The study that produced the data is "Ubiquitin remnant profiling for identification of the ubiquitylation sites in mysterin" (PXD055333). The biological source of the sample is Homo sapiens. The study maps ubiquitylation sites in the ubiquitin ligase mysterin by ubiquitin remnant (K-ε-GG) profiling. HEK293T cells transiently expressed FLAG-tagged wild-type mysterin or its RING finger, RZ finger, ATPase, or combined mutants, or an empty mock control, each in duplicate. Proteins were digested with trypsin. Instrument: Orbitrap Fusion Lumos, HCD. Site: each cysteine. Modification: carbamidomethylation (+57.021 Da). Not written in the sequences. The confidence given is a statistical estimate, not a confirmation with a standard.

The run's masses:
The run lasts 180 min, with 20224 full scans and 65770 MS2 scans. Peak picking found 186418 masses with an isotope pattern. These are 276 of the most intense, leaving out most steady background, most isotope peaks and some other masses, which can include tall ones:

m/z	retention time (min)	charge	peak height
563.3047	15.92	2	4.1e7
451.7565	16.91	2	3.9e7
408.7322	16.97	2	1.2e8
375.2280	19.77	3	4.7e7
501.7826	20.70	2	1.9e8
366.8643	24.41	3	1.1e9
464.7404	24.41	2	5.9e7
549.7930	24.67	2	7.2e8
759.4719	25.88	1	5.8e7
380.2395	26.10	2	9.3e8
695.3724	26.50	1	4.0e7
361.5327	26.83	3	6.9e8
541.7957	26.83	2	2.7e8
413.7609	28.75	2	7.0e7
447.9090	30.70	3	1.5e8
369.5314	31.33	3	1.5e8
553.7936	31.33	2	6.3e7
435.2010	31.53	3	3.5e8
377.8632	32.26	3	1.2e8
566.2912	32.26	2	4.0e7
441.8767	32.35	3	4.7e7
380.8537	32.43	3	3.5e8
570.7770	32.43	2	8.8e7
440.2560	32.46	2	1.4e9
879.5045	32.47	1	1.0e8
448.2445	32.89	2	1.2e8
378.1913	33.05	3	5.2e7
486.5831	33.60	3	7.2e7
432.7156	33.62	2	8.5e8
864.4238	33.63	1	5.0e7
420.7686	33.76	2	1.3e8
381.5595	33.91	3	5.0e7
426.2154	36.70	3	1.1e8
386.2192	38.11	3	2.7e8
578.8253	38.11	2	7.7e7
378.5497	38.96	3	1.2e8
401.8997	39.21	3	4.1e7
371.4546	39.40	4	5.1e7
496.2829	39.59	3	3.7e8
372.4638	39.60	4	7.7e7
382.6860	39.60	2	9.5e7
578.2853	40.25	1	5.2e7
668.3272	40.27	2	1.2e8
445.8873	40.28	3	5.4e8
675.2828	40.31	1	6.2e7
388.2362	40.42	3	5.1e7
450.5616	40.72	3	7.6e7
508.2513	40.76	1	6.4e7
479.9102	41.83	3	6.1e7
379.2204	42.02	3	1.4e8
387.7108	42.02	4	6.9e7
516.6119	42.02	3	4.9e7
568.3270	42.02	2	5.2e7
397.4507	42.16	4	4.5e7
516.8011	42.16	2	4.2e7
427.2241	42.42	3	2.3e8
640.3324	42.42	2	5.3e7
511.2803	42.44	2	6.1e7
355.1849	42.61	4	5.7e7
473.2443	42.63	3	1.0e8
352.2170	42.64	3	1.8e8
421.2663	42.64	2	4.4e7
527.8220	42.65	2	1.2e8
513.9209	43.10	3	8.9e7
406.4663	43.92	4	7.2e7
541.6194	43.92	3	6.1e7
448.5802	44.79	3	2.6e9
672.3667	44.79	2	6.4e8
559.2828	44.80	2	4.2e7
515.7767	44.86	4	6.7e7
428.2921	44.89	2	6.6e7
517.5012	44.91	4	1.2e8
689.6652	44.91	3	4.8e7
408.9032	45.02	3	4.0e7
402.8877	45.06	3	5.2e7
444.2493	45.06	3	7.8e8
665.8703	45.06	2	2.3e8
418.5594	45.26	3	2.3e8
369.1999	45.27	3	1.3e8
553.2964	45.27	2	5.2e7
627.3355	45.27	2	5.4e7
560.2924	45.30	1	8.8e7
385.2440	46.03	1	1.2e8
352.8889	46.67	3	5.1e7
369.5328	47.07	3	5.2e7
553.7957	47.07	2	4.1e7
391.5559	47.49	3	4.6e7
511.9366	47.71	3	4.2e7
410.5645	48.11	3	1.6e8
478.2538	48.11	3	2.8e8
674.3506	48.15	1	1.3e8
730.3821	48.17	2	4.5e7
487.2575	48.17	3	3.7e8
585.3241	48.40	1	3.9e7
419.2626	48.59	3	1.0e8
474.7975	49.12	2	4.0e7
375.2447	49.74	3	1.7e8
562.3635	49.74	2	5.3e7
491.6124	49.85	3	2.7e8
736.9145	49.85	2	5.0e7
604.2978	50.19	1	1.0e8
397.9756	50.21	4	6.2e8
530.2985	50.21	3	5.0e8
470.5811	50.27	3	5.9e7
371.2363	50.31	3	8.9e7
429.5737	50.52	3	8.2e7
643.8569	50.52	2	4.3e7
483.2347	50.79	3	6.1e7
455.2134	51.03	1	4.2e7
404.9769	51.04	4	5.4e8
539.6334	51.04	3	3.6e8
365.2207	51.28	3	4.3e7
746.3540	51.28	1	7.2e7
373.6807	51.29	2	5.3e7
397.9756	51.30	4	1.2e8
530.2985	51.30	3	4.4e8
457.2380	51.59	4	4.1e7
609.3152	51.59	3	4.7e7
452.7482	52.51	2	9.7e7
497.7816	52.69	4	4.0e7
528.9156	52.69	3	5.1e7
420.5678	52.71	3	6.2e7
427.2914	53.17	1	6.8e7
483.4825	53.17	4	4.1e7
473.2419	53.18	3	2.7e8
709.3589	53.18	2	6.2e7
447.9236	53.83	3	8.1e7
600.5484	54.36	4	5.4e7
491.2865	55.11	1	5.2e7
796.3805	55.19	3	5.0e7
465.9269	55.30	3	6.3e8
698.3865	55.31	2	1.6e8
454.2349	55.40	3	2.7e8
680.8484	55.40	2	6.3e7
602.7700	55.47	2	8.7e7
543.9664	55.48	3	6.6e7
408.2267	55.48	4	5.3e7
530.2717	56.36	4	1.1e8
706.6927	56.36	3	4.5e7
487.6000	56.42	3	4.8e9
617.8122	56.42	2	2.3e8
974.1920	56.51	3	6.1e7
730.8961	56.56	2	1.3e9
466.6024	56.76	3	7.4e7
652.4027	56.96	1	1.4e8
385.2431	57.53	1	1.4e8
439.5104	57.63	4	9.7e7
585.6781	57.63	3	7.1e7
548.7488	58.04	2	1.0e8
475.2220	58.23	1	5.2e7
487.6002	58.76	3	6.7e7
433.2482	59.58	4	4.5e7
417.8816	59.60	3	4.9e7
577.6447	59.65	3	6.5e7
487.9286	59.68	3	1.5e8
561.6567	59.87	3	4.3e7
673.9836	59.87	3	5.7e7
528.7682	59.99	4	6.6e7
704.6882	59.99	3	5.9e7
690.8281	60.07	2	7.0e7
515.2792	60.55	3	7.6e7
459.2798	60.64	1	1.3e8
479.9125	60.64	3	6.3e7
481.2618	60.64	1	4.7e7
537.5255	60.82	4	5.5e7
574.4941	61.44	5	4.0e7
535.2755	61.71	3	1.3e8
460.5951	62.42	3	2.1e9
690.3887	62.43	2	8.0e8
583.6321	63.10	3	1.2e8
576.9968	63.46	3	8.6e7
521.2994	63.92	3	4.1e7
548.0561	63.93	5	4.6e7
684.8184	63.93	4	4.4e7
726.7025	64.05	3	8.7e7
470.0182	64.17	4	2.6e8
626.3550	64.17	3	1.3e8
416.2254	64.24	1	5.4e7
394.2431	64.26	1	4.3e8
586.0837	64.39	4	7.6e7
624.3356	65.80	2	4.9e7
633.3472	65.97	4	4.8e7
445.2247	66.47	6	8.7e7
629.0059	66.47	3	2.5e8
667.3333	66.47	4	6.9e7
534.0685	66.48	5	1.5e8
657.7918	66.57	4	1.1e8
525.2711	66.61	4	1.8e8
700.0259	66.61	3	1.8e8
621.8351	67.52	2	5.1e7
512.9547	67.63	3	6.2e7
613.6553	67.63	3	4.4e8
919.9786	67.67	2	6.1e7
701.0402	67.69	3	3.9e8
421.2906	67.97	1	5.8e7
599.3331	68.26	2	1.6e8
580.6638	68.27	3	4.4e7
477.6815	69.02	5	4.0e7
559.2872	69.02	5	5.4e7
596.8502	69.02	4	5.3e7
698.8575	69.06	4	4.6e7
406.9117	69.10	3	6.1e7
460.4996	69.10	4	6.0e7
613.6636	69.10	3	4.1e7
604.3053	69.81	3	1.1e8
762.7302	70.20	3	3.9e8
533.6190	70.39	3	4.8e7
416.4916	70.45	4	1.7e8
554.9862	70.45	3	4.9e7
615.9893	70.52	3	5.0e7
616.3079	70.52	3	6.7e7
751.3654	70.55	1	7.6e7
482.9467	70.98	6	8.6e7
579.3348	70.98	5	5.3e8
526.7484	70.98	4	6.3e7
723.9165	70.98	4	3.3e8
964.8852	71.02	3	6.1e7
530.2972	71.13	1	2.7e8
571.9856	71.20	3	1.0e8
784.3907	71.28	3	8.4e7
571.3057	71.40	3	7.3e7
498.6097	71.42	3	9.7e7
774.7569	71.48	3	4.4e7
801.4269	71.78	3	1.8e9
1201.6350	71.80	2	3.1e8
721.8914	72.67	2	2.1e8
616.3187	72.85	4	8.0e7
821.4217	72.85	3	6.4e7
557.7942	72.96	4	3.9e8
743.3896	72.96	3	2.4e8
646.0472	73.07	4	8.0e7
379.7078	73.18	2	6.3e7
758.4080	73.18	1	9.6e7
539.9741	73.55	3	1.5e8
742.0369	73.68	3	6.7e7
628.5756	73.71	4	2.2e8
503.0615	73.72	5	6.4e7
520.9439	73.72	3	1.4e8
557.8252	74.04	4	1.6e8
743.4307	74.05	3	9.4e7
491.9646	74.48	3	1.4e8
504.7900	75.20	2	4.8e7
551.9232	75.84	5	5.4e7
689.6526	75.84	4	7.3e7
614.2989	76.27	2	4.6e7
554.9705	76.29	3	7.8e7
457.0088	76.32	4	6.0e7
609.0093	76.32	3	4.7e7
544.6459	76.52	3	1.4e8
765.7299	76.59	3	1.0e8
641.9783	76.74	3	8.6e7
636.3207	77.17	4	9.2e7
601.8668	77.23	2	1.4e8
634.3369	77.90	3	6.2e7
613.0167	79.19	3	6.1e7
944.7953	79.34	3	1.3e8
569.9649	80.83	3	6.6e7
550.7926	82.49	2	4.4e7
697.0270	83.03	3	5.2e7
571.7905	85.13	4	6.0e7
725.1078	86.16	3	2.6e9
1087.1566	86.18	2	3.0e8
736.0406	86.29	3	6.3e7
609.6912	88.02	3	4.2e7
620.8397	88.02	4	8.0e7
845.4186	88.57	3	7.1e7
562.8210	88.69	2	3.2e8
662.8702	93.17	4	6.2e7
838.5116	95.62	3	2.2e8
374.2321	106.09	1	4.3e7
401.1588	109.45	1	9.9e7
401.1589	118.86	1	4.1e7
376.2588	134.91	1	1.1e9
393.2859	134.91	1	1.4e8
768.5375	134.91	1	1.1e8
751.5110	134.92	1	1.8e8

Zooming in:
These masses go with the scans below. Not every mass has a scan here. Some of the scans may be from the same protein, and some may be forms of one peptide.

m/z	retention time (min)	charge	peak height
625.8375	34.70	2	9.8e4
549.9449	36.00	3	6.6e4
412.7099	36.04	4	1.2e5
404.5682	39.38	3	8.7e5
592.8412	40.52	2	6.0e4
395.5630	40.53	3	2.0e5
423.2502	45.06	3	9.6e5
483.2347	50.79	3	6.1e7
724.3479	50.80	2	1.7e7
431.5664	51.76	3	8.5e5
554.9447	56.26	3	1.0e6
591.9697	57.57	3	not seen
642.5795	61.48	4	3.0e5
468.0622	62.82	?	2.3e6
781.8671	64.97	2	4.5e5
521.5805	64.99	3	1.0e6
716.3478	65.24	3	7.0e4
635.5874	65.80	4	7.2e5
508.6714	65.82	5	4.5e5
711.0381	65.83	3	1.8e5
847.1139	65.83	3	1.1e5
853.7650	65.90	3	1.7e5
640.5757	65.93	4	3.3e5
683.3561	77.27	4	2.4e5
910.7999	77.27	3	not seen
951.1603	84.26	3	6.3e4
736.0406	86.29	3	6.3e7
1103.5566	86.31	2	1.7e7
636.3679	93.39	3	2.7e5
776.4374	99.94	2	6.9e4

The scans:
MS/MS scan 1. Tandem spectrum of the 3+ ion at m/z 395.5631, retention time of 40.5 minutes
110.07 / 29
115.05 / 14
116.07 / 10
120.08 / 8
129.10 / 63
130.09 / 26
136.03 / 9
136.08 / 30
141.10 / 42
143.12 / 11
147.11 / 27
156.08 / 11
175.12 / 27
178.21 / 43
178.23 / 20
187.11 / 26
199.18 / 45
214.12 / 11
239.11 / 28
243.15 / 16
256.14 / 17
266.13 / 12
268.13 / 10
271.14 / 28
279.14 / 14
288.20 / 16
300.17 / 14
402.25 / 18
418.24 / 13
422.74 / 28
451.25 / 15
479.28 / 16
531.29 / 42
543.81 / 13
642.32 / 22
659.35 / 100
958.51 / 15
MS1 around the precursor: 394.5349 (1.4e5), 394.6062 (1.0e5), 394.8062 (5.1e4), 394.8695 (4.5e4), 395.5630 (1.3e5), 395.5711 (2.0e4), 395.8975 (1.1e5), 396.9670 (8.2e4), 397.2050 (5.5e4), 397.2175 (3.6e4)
Top candidate: ILGK[+114.0429]QENIR
Certainty: confident
From: Peptidylprolyl isomerase domain and WD repeat-containing protein 1 (PPWD1, Q96BP3)
Marked peaks: [(175.12, "y1"), (199.18, "a2"), (288.20, "y2"), (402.25, "y3"), (451.25, "y6++"), (531.29, "y4"), (642.32, "y5-NH3"), (659.35, "y5"), (958.51, "y7")]

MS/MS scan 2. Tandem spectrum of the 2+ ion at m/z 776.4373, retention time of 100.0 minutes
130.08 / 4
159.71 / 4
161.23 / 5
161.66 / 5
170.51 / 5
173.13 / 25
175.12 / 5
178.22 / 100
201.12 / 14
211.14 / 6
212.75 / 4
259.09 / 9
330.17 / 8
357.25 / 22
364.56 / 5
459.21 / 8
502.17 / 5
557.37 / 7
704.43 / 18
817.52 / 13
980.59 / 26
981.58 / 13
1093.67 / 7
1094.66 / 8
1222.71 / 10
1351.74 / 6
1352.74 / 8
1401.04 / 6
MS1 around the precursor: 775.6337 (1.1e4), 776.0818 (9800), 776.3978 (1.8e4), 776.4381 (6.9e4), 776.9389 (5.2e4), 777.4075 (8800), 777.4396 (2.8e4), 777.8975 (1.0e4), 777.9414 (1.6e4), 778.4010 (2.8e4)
Top candidate: SLEEIYLFSLPIK
Certainty: confident
From: Small ribosomal subunit protein uS5 (RPS2, P15880)
Marked peaks: [(130.08, "y1-NH3"), (173.13, "a2"), (201.12, "b2"), (211.14, "int LP"), (259.09, "int EE"), (330.17, "b3"), (357.25, "y3"), (459.21, "b4"), (557.37, "y5"), (704.43, "y6"), (817.52, "y7"), (980.59, "y8"), (1093.67, "y9"), (1222.71, "y10")]

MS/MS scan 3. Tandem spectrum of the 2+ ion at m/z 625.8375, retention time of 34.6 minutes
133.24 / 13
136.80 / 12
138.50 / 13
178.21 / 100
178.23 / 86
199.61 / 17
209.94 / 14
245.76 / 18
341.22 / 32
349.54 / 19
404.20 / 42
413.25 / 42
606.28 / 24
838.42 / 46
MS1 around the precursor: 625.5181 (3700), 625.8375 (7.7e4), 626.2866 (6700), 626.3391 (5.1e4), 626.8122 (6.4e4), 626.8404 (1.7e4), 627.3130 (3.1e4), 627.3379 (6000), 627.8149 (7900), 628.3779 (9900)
Top candidate: IGK[+114.0429]PHTVPCK
Certainty: possible
From: Small ribosomal subunit protein uS5 (RPS2, P15880), if the peptide is right
Marked peaks: [(404.20, "y3"), (413.25, "b3"), (838.42, "y7")]

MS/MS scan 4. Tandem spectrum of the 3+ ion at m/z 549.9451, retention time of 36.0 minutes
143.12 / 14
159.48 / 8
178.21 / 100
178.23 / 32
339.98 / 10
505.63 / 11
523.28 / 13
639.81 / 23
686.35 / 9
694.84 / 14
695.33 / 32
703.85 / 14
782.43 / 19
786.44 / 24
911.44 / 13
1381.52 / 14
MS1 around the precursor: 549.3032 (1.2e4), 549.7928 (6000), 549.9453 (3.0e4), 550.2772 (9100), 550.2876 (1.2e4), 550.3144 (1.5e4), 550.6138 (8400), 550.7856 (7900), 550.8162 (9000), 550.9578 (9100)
Top candidate: AGIQTEEHPNPGK[+114.0429]R
Certainty: possible
From: E3 ubiquitin-protein ligase DTX3L (DTX3L, Q8TDB6), if the peptide is right
Marked peaks: [(639.81, "y10++"), (694.84, "y11-H2O++"), (695.33, "y11-NH3++"), (703.85, "y11++"), (782.43, "y6")]

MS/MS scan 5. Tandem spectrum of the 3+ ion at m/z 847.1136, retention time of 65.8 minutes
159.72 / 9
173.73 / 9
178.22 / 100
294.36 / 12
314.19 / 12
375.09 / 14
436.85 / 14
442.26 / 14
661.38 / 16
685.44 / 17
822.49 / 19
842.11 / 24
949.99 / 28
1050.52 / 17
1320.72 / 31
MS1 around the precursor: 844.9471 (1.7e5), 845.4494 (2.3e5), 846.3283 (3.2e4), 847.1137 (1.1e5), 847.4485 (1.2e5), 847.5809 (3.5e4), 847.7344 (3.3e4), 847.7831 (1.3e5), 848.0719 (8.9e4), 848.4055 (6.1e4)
Top candidate: K[+114.0429]ALEEAGFKMPCQLHQVIVAR
Certainty: possible
Other contenders: KALEEAGFK[+114.0429]MPCQLHQVIVAR - unlikely
From: Calpain-2 catalytic subunit (CAPN2, P17655), if the peptide is right
Marked peaks (best match): [(314.19, "b2"), (685.44, "y6"), (822.49, "y7"), (1320.72, "y11")]

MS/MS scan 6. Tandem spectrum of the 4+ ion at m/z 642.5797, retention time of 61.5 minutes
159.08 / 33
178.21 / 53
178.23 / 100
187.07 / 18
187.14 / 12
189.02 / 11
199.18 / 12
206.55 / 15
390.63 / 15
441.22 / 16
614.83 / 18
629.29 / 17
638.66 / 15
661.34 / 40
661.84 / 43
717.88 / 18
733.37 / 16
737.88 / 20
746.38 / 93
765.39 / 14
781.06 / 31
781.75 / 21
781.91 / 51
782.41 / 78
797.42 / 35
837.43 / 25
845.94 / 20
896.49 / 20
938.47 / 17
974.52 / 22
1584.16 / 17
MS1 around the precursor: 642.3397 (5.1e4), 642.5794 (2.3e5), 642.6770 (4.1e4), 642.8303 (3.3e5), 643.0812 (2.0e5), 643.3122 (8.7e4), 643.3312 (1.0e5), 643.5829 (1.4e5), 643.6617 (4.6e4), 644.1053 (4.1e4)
Top candidate: DASFK[+114.0429]TLQAGLSSNHVSHGEVLR
Certainty: probable
From: Elongator complex protein 1 (ELP1, O95163)
Marked peaks: [(159.08, "a2"), (187.07, "b2"), (441.22, "y12+++"), (661.34, "y12++"), (661.84, "y12++ iso1"), (717.88, "y13++"), (737.88, "y14-NH3++"), (746.38, "y14++"), (765.39, "y20+++"), (781.91, "y15++"), (797.42, "y7"), (837.43, "y16-NH3++"), (845.94, "y16++"), (896.49, "y8")]

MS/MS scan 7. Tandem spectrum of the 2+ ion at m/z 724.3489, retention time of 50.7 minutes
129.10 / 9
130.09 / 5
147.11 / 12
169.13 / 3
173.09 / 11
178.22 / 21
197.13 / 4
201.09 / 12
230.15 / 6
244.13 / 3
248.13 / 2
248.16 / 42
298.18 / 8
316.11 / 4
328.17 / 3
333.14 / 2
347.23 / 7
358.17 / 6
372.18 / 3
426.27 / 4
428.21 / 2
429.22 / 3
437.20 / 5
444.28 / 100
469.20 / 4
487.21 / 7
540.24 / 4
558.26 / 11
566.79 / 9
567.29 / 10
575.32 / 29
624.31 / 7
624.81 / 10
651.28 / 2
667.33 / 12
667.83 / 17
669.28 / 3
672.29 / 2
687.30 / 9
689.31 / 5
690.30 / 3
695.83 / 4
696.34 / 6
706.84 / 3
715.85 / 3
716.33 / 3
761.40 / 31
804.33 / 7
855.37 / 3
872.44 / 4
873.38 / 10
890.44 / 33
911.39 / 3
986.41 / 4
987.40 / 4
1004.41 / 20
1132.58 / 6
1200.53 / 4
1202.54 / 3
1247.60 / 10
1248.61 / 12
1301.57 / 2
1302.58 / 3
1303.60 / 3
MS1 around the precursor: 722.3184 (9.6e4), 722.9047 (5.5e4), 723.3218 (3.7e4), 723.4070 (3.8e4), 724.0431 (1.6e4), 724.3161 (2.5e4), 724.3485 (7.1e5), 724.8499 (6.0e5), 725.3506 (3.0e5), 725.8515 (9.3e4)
Top candidate: AEDK[+114.0429]EWMPVTK
Certainty: confident
From: Small ribosomal subunit protein uS5 (RPS2, P15880)
Marked peaks: [(129.10, "y1-H2O"), (130.09, "y1-NH3"), (147.11, "y1"), (169.13, "int PV-CO"), (173.09, "a2"), (197.13, "int PV"), (201.09, "b2"), (230.15, "y2-H2O"), (248.16, "y2"), (298.18, "int PVT"), (316.11, "b3"), (328.17, "int MPV"), (347.23, "y3"), (358.17, "int DK[+114.0429]"), (426.27, "y4-H2O"), (429.22, "int MPVT"), (444.28, "y4"), (469.20, "int EDK[+114.0429]-H2O"), (487.21, "int EDK[+114.0429]"), (540.24, "b4-H2O"), (558.26, "b4"), (566.79, "y8++"), (567.29, "y8++ iso1"), (575.32, "y5"), (624.31, "y9++"), (624.81, "y9++ iso1"), (669.28, "b5-H2O"), (687.30, "b5"), (689.31, "int K[+114.0429]EWM"), (761.40, "y6"), (855.37, "b6-H2O"), (872.44, "y7-H2O"), (873.38, "b6"), (890.44, "y7"), (986.41, "b7-H2O"), (1004.41, "b7"), (1132.58, "y8"), (1200.53, "b9"), (1247.60, "y9"), (1248.61, "y9 iso1"), (1301.57, "b10"), (1302.58, "b10 iso1")]

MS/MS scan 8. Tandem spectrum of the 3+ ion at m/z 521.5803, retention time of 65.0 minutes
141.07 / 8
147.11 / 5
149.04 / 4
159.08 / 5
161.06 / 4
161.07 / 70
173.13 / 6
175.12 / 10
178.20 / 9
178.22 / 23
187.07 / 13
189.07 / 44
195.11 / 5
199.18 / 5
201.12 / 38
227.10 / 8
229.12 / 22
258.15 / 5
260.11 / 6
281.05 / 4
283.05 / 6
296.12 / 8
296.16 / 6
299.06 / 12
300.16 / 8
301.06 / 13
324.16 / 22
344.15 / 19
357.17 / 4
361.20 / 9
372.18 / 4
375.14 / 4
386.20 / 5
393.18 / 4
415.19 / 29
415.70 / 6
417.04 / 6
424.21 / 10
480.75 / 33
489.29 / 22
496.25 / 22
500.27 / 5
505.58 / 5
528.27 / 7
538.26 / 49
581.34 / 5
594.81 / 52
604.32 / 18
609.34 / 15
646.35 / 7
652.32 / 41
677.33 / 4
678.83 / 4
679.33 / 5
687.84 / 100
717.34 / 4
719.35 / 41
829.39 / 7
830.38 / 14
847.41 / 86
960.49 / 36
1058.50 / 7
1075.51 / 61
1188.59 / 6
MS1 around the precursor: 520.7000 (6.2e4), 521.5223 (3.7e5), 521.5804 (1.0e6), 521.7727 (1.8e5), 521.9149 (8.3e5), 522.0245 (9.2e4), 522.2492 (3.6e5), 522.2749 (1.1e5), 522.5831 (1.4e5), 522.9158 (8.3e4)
Top candidate: GMADIDIQDDKWR
Certainty: confident
From: Rho GTPase-activating protein 21 (ARHGAP21, Q5T5U3)
Marked peaks: [(159.08, "int AD-CO"), (161.07, "a2"), (175.12, "y1"), (187.07, "int AD"), (189.07, "b2"), (201.12, "int DI-CO"), (229.12, "int DI"), (260.11, "b3"), (300.16, "int ADI"), (344.15, "int DID"), (357.17, "int DIQ"), (361.20, "y2"), (375.14, "b4"), (415.19, "int ADID"), (415.70, "y6-NH3++"), (424.21, "y6++"), (480.75, "y7++"), (489.29, "y3"), (538.26, "y8++"), (594.81, "y9++"), (604.32, "y4"), (652.32, "y10++"), (678.83, "y11-H2O++"), (679.33, "y11-NH3++"), (687.84, "y11++"), (719.35, "y5"), (829.39, "y6-H2O"), (830.38, "y6-NH3"), (847.41, "y6"), (960.49, "y7"), (1058.50, "y8-NH3"), (1075.51, "y8")]

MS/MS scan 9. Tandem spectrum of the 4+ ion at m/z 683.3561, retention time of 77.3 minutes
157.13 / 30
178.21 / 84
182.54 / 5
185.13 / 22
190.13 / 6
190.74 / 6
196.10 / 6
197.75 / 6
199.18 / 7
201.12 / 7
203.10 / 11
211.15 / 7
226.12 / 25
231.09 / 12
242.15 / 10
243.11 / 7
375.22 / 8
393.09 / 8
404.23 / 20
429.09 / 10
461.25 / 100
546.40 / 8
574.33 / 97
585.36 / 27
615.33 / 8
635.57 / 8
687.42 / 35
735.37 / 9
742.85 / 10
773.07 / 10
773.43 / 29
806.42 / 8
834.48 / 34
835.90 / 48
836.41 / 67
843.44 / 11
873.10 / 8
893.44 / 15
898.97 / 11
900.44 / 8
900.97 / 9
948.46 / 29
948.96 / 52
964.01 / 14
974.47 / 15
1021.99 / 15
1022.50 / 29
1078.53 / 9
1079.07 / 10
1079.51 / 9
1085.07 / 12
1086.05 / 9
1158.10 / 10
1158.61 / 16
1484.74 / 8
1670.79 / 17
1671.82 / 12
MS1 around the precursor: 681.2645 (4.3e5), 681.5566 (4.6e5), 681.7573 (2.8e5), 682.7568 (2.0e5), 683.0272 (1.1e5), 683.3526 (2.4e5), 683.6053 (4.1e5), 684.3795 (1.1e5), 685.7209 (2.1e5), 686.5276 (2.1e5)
Top candidate: GIEWK[+114.0429]RPTEICADPQFIIGGATR as its M+1 isotope
Certainty: probable
From: Calpain-2 catalytic subunit (CAPN2, P17655)
Marked peaks: [(404.23, "y4"), (461.25, "y5"), (574.33, "y6"), (687.42, "y7"), (834.48, "y8"), (835.90, "b13++"), (836.41, "b13++ iso1"), (948.46, "b15++"), (948.96, "b15++ iso1"), (1021.99, "b16++"), (1022.50, "b16++ iso1"), (1078.53, "b17++"), (1484.74, "b11"), (1670.79, "b13")]

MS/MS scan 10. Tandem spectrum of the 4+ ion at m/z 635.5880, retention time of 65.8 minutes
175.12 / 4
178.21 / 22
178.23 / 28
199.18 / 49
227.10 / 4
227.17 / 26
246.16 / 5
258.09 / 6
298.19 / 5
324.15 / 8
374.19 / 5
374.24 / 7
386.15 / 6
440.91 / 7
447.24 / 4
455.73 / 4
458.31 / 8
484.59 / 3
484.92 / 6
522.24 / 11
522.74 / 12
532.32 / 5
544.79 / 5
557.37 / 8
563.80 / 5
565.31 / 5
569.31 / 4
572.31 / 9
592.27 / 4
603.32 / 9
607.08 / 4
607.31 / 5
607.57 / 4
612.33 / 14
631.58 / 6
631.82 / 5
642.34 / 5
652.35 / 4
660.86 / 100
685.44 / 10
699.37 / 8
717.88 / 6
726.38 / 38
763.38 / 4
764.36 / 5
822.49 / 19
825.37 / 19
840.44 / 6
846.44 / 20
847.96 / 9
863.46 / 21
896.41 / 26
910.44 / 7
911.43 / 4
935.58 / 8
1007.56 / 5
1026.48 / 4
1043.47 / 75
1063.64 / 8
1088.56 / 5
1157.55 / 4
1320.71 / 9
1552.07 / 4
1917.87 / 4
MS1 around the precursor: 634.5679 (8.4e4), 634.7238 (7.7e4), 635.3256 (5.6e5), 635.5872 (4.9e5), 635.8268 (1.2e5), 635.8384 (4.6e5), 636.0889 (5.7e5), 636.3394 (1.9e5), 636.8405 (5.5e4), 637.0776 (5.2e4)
Top candidate: KALEEAGFK[+114.0429]MPCQLHQVIVAR
Certainty: confident
From: Calpain-2 catalytic subunit (CAPN2, P17655)
Marked peaks: [(175.12, "y1"), (246.16, "y2"), (258.09, "int PC"), (386.15, "int PCQ"), (440.91, "y11+++"), (447.24, "int GFK[+114.0429]"), (458.31, "y4"), (484.59, "y12+++"), (532.32, "y9++"), (544.79, "b9++"), (557.37, "y5"), (565.31, "y13+++"), (612.33, "y10++"), (642.34, "b6"), (652.35, "y11-NH3++"), (660.86, "y11++"), (685.44, "y6"), (699.37, "b7"), (717.88, "y12-NH3++"), (726.38, "y12++"), (822.49, "y7"), (846.44, "b8"), (935.58, "y8"), (1063.64, "y9"), (1088.56, "b9"), (1320.71, "y11")]

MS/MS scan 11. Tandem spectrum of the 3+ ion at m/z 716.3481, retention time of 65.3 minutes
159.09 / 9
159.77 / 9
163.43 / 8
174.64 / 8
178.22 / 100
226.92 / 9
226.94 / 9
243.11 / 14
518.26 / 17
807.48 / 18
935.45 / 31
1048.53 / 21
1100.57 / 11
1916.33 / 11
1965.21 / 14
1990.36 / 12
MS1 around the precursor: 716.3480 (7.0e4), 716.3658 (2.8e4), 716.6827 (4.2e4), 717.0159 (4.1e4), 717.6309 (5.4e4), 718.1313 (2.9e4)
Top candidate: NQAAEASIWQIGSGEGMK[+114.0429]R
Certainty: possible
From: Kinase suppressor of Ras 1 (KSR1, Q8IVT5), if the peptide is right
Marked peaks: [(159.09, "imm. W"), (243.11, "b2"), (935.45, "y8"), (1048.53, "y9")]

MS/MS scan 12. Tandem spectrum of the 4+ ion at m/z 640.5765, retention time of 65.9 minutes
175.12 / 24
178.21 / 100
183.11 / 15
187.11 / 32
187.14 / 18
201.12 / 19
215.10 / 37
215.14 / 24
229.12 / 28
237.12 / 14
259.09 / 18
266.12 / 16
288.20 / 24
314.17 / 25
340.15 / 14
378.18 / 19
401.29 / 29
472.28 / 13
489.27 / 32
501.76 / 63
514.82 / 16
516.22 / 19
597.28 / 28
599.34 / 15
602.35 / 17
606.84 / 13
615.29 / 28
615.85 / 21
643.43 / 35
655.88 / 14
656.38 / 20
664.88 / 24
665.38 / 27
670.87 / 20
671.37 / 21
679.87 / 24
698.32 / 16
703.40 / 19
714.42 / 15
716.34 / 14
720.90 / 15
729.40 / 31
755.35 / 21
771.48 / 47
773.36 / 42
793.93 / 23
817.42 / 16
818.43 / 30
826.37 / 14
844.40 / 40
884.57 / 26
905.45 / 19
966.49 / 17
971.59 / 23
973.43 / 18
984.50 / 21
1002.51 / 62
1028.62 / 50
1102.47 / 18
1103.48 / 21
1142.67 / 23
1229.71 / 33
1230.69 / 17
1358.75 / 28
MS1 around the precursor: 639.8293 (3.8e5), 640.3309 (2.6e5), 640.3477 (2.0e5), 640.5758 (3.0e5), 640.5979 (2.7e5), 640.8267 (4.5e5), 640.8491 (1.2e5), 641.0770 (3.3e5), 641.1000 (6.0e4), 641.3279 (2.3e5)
Top candidate: GHAYSVTGAEEVESNGSLQK[+114.0429]LIR
Certainty: confident
From: Calpain-2 catalytic subunit (CAPN2, P17655)
Marked peaks: [(175.12, "y1"), (183.11, "int VT-H2O"), (187.11, "int SV"), (201.12, "int VT"), (229.12, "int EV"), (259.09, "int EE"), (266.12, "b3"), (288.20, "y2"), (378.18, "b8-H2O++"), (401.29, "y3"), (514.82, "y8++"), (516.22, "b5"), (597.28, "b6-H2O"), (606.84, "y10-NH3++"), (615.29, "b6"), (643.43, "y4"), (670.87, "y11-H2O++"), (671.37, "y11-NH3++"), (679.87, "y11++"), (698.32, "b7-H2O"), (716.34, "b7"), (720.90, "y12-NH3++"), (729.40, "y12++"), (755.35, "b8-H2O"), (771.48, "y5"), (773.36, "b8"), (793.93, "y13++"), (826.37, "b9-H2O"), (844.40, "b9"), (884.57, "y6"), (971.59, "y7"), (973.43, "b10"), (1028.62, "y8"), (1102.47, "b11"), (1103.48, "b11 iso1"), (1142.67, "y9"), (1229.71, "y10"), (1358.75, "y11")]

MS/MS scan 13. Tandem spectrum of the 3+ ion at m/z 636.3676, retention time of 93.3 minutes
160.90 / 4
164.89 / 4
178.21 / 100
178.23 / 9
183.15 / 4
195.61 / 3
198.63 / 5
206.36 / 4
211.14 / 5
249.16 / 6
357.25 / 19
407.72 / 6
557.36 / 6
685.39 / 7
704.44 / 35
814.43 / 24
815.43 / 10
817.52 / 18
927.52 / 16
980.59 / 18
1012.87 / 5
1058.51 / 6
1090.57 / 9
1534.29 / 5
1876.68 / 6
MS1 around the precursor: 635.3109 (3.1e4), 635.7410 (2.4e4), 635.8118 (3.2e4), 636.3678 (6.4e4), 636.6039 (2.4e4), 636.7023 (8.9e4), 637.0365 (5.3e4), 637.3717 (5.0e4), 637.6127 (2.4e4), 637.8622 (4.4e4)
Relative to scan 2, the neutral mass is about 355.22 Da heavier. Recurring here: scan 2's y3, y5, y6, y7 and y8. Moved by the same mass: scan 2's b3 to 685.39 (b5 here), b4 to 814.43 (b6 here).
Top candidate: IK[+114.0429]SLEEIYLFSLPIK
Certainty: confident
From: Small ribosomal subunit protein uS5 (RPS2, P15880)
Marked peaks: [(357.25, "y3"), (407.72, "b6++"), (557.36, "y5"), (685.39, "b5"), (704.44, "y6"), (814.43, "b6"), (817.52, "y7"), (927.52, "b7"), (980.59, "y8"), (1090.57, "b8")]

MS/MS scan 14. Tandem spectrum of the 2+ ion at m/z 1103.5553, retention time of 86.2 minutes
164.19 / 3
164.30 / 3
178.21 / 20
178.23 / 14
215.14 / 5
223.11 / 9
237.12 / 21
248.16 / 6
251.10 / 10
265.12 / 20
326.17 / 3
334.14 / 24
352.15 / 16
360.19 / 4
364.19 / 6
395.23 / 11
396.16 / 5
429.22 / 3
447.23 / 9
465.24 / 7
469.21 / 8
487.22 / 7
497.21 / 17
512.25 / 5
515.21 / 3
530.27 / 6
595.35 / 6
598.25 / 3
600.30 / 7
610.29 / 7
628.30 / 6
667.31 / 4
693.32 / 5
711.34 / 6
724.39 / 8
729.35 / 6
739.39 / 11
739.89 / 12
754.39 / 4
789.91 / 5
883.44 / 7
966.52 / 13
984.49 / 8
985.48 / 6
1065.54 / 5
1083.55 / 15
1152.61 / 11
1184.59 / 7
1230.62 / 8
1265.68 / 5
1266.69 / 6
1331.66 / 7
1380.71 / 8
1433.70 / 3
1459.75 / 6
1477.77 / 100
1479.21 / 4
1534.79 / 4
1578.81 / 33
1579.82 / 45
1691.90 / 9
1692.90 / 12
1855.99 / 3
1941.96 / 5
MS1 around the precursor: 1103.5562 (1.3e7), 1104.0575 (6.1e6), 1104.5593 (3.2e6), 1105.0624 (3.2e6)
Top candidate: TYSYLTPDLWK[+114.0429]ETVFTK
Certainty: confident
From: Small ribosomal subunit protein uS5 (RPS2, P15880)
Marked peaks: [(215.14, "int LT"), (223.11, "int YS-CO"), (237.12, "a2"), (248.16, "y2"), (251.10, "int YS"), (265.12, "b2"), (326.17, "int PDL"), (334.14, "b3-H2O"), (352.15, "b3"), (364.19, "int SYL"), (395.23, "y3"), (465.24, "int SYLT"), (487.22, "a4"), (497.21, "b4-H2O"), (512.25, "int PDLW"), (515.21, "b4"), (595.35, "y5"), (600.30, "a5"), (610.29, "b5-H2O"), (628.30, "b5"), (711.34, "b6-H2O"), (724.39, "y6"), (729.35, "b6"), (739.39, "y11++"), (739.89, "y11++ iso1"), (754.39, "int PDLWK[+114.0429]"), (789.91, "y12++"), (883.44, "int PDLWK[+114.0429]E"), (966.52, "y7"), (1152.61, "y8"), (1265.68, "y9"), (1266.69, "y9 iso1"), (1380.71, "y10"), (1459.75, "y11-H2O"), (1477.77, "y11"), (1578.81, "y12"), (1579.82, "y12 iso1"), (1691.90, "y13"), (1692.90, "y13 iso1")]

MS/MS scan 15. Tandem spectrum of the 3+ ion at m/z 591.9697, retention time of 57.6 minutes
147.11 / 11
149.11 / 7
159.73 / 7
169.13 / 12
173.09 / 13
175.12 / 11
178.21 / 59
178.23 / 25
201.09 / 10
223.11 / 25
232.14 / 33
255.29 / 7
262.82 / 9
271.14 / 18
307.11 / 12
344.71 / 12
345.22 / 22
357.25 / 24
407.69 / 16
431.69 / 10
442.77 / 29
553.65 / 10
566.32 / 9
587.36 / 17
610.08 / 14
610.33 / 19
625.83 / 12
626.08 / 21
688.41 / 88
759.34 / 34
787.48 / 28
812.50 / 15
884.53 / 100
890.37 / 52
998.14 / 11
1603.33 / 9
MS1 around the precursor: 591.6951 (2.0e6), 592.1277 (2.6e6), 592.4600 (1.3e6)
Top candidate: AEDKEWMPVTK[+114.0429]LGR
Certainty: confident
From: Small ribosomal subunit protein uS5 (RPS2, P15880)
Marked peaks: [(173.09, "a2"), (175.12, "y1"), (201.09, "b2"), (232.14, "y2"), (344.71, "y5++"), (345.22, "y3"), (442.77, "y7++"), (587.36, "y4"), (688.41, "y5"), (759.34, "b6"), (787.48, "y6"), (884.53, "y7"), (890.37, "b7")]

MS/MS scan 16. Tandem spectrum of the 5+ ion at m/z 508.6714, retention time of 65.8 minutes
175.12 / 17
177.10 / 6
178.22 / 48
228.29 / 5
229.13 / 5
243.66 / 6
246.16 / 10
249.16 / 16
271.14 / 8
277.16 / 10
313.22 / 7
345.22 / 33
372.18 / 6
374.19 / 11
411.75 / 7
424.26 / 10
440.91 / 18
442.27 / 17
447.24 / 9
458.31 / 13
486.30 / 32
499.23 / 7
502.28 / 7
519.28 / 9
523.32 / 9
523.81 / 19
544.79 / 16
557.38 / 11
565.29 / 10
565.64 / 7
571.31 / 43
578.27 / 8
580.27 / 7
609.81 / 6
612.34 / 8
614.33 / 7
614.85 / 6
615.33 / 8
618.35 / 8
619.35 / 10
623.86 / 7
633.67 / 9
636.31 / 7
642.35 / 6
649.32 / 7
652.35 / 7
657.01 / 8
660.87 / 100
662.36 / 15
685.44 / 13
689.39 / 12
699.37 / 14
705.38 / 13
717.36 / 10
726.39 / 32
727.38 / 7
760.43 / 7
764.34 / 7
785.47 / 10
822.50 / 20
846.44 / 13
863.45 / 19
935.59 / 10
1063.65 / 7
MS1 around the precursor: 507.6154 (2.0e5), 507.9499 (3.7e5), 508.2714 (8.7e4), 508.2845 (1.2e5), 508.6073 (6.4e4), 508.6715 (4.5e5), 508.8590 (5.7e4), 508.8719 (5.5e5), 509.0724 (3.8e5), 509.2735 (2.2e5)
Same neutral mass as scan 10, in a different charge state and at about the same time. The peaks in common include scan 10's y6, y7, y8, y9, y10++, y11++, y11+++ and y12++.
Top candidate: KALEEAGFK[+114.0429]MPCQLHQVIVAR
Certainty: confident
From: Calpain-2 catalytic subunit (CAPN2, P17655)
Marked peaks: [(175.12, "y1"), (229.13, "y2-NH3"), (246.16, "y2"), (277.16, "b5-H2O++"), (313.22, "b3"), (345.22, "y3"), (372.18, "int LEE"), (374.19, "int K[+114.0429]M"), (411.75, "y7++"), (424.26, "b4-H2O"), (440.91, "y11+++"), (442.27, "b4"), (447.24, "int GFK[+114.0429]"), (458.31, "y4"), (499.23, "int PCQL"), (523.81, "y9-NH3++"), (544.79, "b9++"), (557.38, "y5"), (571.31, "b5"), (612.34, "y10++"), (614.33, "y14+++"), (642.35, "b6"), (652.35, "y11-NH3++"), (657.01, "y16+++"), (660.87, "y11++"), (685.44, "y6"), (699.37, "b7"), (726.39, "y12++"), (822.50, "y7"), (846.44, "b8"), (935.59, "y8"), (1063.65, "y9")]

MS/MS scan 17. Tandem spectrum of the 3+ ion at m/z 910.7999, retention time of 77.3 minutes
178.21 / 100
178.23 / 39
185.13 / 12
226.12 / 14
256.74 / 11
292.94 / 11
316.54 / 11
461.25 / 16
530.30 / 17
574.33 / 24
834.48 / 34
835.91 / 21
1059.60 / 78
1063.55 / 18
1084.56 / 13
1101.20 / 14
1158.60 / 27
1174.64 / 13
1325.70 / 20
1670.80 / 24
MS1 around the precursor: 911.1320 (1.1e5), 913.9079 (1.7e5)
Top candidate: GIEWK[+114.0429]RPTEICADPQFIIGGATR as its M+1 isotope
Certainty: possible
From: Calpain-2 catalytic subunit (CAPN2, P17655), if the peptide is right
Marked peaks: [(226.12, "int PQ"), (461.25, "y5"), (530.30, "y10++"), (574.33, "y6"), (834.48, "y8"), (835.91, "b13++"), (1059.60, "y10"), (1174.64, "y11"), (1670.80, "b13")]

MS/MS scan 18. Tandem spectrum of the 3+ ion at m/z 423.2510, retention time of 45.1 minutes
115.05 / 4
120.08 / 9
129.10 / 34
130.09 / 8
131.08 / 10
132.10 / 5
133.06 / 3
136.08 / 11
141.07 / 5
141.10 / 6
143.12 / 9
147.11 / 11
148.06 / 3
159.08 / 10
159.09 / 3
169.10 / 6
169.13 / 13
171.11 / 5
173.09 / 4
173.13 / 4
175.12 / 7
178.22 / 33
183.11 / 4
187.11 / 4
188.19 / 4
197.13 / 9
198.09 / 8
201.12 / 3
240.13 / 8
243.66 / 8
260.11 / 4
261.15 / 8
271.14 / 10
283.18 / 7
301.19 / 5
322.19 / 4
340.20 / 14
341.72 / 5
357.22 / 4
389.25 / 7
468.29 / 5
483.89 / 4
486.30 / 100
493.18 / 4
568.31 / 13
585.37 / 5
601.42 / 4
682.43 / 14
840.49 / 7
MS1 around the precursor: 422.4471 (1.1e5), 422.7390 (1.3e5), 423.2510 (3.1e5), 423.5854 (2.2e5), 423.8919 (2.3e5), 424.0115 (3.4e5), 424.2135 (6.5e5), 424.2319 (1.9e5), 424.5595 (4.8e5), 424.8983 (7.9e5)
Top candidate: GTGIVSAPVPK[+114.0429]K
Certainty: confident
From: Small ribosomal subunit protein uS5 (RPS2, P15880)
Marked peaks: [(129.10, "y1-H2O"), (130.09, "y1-NH3"), (131.08, "a2"), (141.07, "b2-H2O"), (141.10, "int AP-CO"), (143.12, "int GI-CO"), (147.11, "y1"), (159.08, "b2"), (169.10, "int AP"), (169.13, "int PV-CO"), (171.11, "int GI"), (187.11, "int VS"), (197.13, "int PV"), (198.09, "b3-H2O"), (243.66, "y3++"), (340.20, "int PK[+114.0429]"), (341.72, "y5++"), (389.25, "y2"), (468.29, "y3-H2O"), (486.30, "y3"), (568.31, "b7-H2O"), (585.37, "y4"), (682.43, "y5"), (840.49, "y7")]

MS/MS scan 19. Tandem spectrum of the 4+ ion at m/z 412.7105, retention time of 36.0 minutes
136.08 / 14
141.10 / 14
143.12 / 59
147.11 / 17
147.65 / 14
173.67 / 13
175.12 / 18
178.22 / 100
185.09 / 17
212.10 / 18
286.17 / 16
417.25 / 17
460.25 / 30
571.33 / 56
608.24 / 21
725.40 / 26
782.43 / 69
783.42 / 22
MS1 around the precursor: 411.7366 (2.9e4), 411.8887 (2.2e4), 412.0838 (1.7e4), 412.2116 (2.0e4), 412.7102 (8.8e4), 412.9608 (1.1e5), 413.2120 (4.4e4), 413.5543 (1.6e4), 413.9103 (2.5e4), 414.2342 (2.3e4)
Top candidate: AGIQTEEHPNPGK[+114.0429]R
Certainty: probable
From: E3 ubiquitin-protein ligase DTX3L (DTX3L, Q8TDB6)
Marked peaks: [(175.12, "y1"), (286.17, "y4++"), (417.25, "y2"), (460.25, "y7++"), (571.33, "y4"), (782.43, "y6")]

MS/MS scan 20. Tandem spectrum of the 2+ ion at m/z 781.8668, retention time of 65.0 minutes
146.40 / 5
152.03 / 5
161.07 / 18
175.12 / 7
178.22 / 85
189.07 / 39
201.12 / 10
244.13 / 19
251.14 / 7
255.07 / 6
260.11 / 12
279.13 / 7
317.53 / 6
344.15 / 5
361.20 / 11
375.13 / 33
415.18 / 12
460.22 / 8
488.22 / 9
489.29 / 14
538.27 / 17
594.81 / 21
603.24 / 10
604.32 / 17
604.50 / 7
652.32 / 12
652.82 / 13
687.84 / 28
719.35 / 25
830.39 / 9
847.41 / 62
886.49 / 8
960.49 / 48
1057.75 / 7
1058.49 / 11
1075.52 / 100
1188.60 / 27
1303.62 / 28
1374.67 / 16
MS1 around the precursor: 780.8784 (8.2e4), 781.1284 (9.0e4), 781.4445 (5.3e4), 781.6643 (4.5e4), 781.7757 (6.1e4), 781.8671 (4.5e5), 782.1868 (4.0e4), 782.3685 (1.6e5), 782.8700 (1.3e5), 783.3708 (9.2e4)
Same neutral mass as scan 8, at another charge and at about the same time. Shared peaks include that scan's y5, y6, y7, y8, y8++, y9++, y10++ and y11++.
Top candidate: GMADIDIQDDKWR
Certainty: confident
From: Rho GTPase-activating protein 21 (ARHGAP21, Q5T5U3)
Marked peaks: [(161.07, "a2"), (175.12, "y1"), (189.07, "b2"), (244.13, "int DK"), (260.11, "b3"), (344.15, "int DID"), (361.20, "y2"), (375.13, "b4"), (415.18, "int ADID"), (460.22, "a5"), (488.22, "b5"), (489.29, "y3"), (538.27, "y8++"), (594.81, "y9++"), (603.24, "b6"), (604.32, "y4"), (652.32, "y10++"), (652.82, "y10++ iso1"), (687.84, "y11++"), (719.35, "y5"), (830.39, "y6-NH3"), (847.41, "y6"), (960.49, "y7"), (1058.49, "y8-NH3"), (1075.52, "y8"), (1188.60, "y9"), (1303.62, "y10"), (1374.67, "y11")]

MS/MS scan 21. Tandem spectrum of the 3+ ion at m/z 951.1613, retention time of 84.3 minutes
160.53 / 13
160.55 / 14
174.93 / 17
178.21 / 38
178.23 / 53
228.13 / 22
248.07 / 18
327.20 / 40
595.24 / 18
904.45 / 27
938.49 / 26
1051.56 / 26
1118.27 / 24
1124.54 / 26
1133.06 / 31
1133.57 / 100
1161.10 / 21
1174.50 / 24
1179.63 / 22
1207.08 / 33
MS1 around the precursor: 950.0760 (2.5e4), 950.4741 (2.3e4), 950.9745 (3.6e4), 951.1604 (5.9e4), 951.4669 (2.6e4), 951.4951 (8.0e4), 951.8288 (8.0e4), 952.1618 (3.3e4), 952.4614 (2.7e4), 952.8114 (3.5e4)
Top candidate: IVNLFPQCTK[+114.0429]DEIQIYQSNLSVK
Certainty: possible
From: Secernin-3 (SCRN3, Q0VDG4), if the peptide is right
Marked peaks: [(327.20, "b3"), (938.49, "y8"), (1051.56, "y9"), (1124.54, "y18-NH3++"), (1133.06, "y18++"), (1179.63, "y10")]

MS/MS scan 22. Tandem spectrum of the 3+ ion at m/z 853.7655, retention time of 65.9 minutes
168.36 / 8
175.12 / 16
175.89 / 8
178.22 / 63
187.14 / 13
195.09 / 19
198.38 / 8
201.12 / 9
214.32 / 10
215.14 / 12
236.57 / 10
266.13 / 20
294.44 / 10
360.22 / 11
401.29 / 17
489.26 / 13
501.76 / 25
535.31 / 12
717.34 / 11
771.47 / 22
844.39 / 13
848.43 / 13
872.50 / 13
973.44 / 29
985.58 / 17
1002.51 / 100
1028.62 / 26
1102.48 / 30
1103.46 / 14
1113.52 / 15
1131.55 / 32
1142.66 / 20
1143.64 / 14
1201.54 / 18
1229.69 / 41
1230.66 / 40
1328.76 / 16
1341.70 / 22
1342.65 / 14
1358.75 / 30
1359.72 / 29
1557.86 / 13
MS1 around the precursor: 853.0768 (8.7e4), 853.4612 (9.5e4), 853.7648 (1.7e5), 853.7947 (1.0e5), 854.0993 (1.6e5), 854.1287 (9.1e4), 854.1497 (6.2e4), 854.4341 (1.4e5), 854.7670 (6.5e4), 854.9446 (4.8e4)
The same neutral mass as scan 12, at another charge and at about the same time. The peaks in common include that scan's b10, b11, y1, y3, y8, y9, y10 and y11.
Top candidate: GHAYSVTGAEEVESNGSLQK[+114.0429]LIR
Certainty: confident
From: Calpain-2 catalytic subunit (CAPN2, P17655)
Marked peaks: [(175.12, "y1"), (195.09, "b2"), (266.13, "b3"), (401.29, "y3"), (844.39, "b9"), (973.44, "b10"), (1028.62, "y8"), (1102.48, "b11"), (1142.66, "y9"), (1201.54, "b12"), (1229.69, "y10"), (1341.70, "y11-NH3"), (1358.75, "y11")]

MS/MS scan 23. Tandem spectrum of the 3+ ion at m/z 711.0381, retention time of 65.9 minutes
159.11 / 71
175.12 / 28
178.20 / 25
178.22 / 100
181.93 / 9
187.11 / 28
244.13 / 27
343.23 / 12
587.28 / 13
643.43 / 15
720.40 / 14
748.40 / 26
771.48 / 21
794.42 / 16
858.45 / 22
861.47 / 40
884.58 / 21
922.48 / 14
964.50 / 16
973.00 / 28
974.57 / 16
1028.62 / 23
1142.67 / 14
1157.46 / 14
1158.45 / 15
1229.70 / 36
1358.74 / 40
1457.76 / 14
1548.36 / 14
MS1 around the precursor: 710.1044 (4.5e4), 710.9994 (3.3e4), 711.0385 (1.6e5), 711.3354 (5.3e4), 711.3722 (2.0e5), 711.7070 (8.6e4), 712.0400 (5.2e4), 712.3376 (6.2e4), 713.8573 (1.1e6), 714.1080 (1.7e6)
Compared with scan 22, the neutral mass is about 428.18 Da lighter. Shared peaks include scan 22's y1, y8, y9, y10 and y11.
Top candidate: SVTGAEEVESNGSLQK[+114.0429]LIR
Certainty: confident
From: Calpain-2 catalytic subunit (CAPN2, P17655)
Marked peaks: [(159.11, "a2"), (175.12, "y1"), (187.11, "b2"), (643.43, "y4"), (720.40, "y12-H2O++"), (771.48, "y5"), (858.45, "y14++"), (884.58, "y6"), (922.48, "y16++"), (964.50, "y17-NH3++"), (973.00, "y17++"), (1028.62, "y8"), (1142.67, "y9"), (1229.70, "y10"), (1358.74, "y11")]

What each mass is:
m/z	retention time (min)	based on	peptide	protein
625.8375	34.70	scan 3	IGK[+114.0429]PHTVPCK (uncertain)	RPS2, if the peptide is right
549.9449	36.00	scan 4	AGIQTEEHPNPGK[+114.0429]R (uncertain)	DTX3L, if the peptide is right
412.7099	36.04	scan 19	AGIQTEEHPNPGK[+114.0429]R	DTX3L
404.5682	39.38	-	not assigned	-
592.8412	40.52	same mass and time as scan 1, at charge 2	ILGK[+114.0429]QENIR	PPWD1
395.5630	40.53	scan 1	ILGK[+114.0429]QENIR	PPWD1
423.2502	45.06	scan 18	GTGIVSAPVPK[+114.0429]K	RPS2
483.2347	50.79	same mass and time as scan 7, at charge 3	AEDK[+114.0429]EWMPVTK	RPS2
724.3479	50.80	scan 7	AEDK[+114.0429]EWMPVTK	RPS2
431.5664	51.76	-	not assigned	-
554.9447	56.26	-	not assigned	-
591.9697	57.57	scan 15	AEDKEWMPVTK[+114.0429]LGR	RPS2
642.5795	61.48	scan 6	DASFK[+114.0429]TLQAGLSSNHVSHGEVLR	ELP1
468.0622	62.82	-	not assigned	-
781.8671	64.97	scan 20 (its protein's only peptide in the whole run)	GMADIDIQDDKWR	ARHGAP21 (rests on one peptide)
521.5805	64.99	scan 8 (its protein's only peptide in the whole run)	GMADIDIQDDKWR	ARHGAP21 (rests on one peptide)
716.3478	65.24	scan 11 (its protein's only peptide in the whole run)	NQAAEASIWQIGSGEGMK[+114.0429]R (uncertain)	KSR1, if the peptide is right (rests on one peptide)
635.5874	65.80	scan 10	KALEEAGFK[+114.0429]MPCQLHQVIVAR	CAPN2
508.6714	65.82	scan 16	KALEEAGFK[+114.0429]MPCQLHQVIVAR	CAPN2
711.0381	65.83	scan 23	SVTGAEEVESNGSLQK[+114.0429]LIR	CAPN2
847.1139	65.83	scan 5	K[+114.0429]ALEEAGFKMPCQLHQVIVAR (only a guess)	CAPN2, if the peptide is right
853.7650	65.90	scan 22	GHAYSVTGAEEVESNGSLQK[+114.0429]LIR	CAPN2
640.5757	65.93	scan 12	GHAYSVTGAEEVESNGSLQK[+114.0429]LIR	CAPN2
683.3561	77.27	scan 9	GIEWK[+114.0429]RPTEICADPQFIIGGATR as its M+1 isotope	CAPN2
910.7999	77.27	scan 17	GIEWK[+114.0429]RPTEICADPQFIIGGATR as its M+1 isotope (uncertain)	CAPN2, if the peptide is right
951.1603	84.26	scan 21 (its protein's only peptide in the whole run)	IVNLFPQCTK[+114.0429]DEIQIYQSNLSVK (uncertain)	SCRN3, if the peptide is right (rests on one peptide)
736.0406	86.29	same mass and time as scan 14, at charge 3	TYSYLTPDLWK[+114.0429]ETVFTK	RPS2
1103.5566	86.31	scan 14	TYSYLTPDLWK[+114.0429]ETVFTK	RPS2
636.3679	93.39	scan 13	IK[+114.0429]SLEEIYLFSLPIK	RPS2
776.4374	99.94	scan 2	SLEEIYLFSLPIK	RPS2

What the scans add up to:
- Scans 2, 7, 13, 14, 15 and 18: 6 peptides of Small ribosomal subunit protein uS5 (RPS2, P15880). These scans cover residues 55-68, 75-89, 201-212 and 247-263 of its 293 residues. Scan 3 may belong here too.
- Scans 9, 10, 12, 16, 22 and 23: 4 peptides of Calpain-2 catalytic subunit (CAPN2, P17655). These scans cover residues 72-94, 261-283 and 629-649 of its 700 residues. Scans 5 and 17 may belong here too.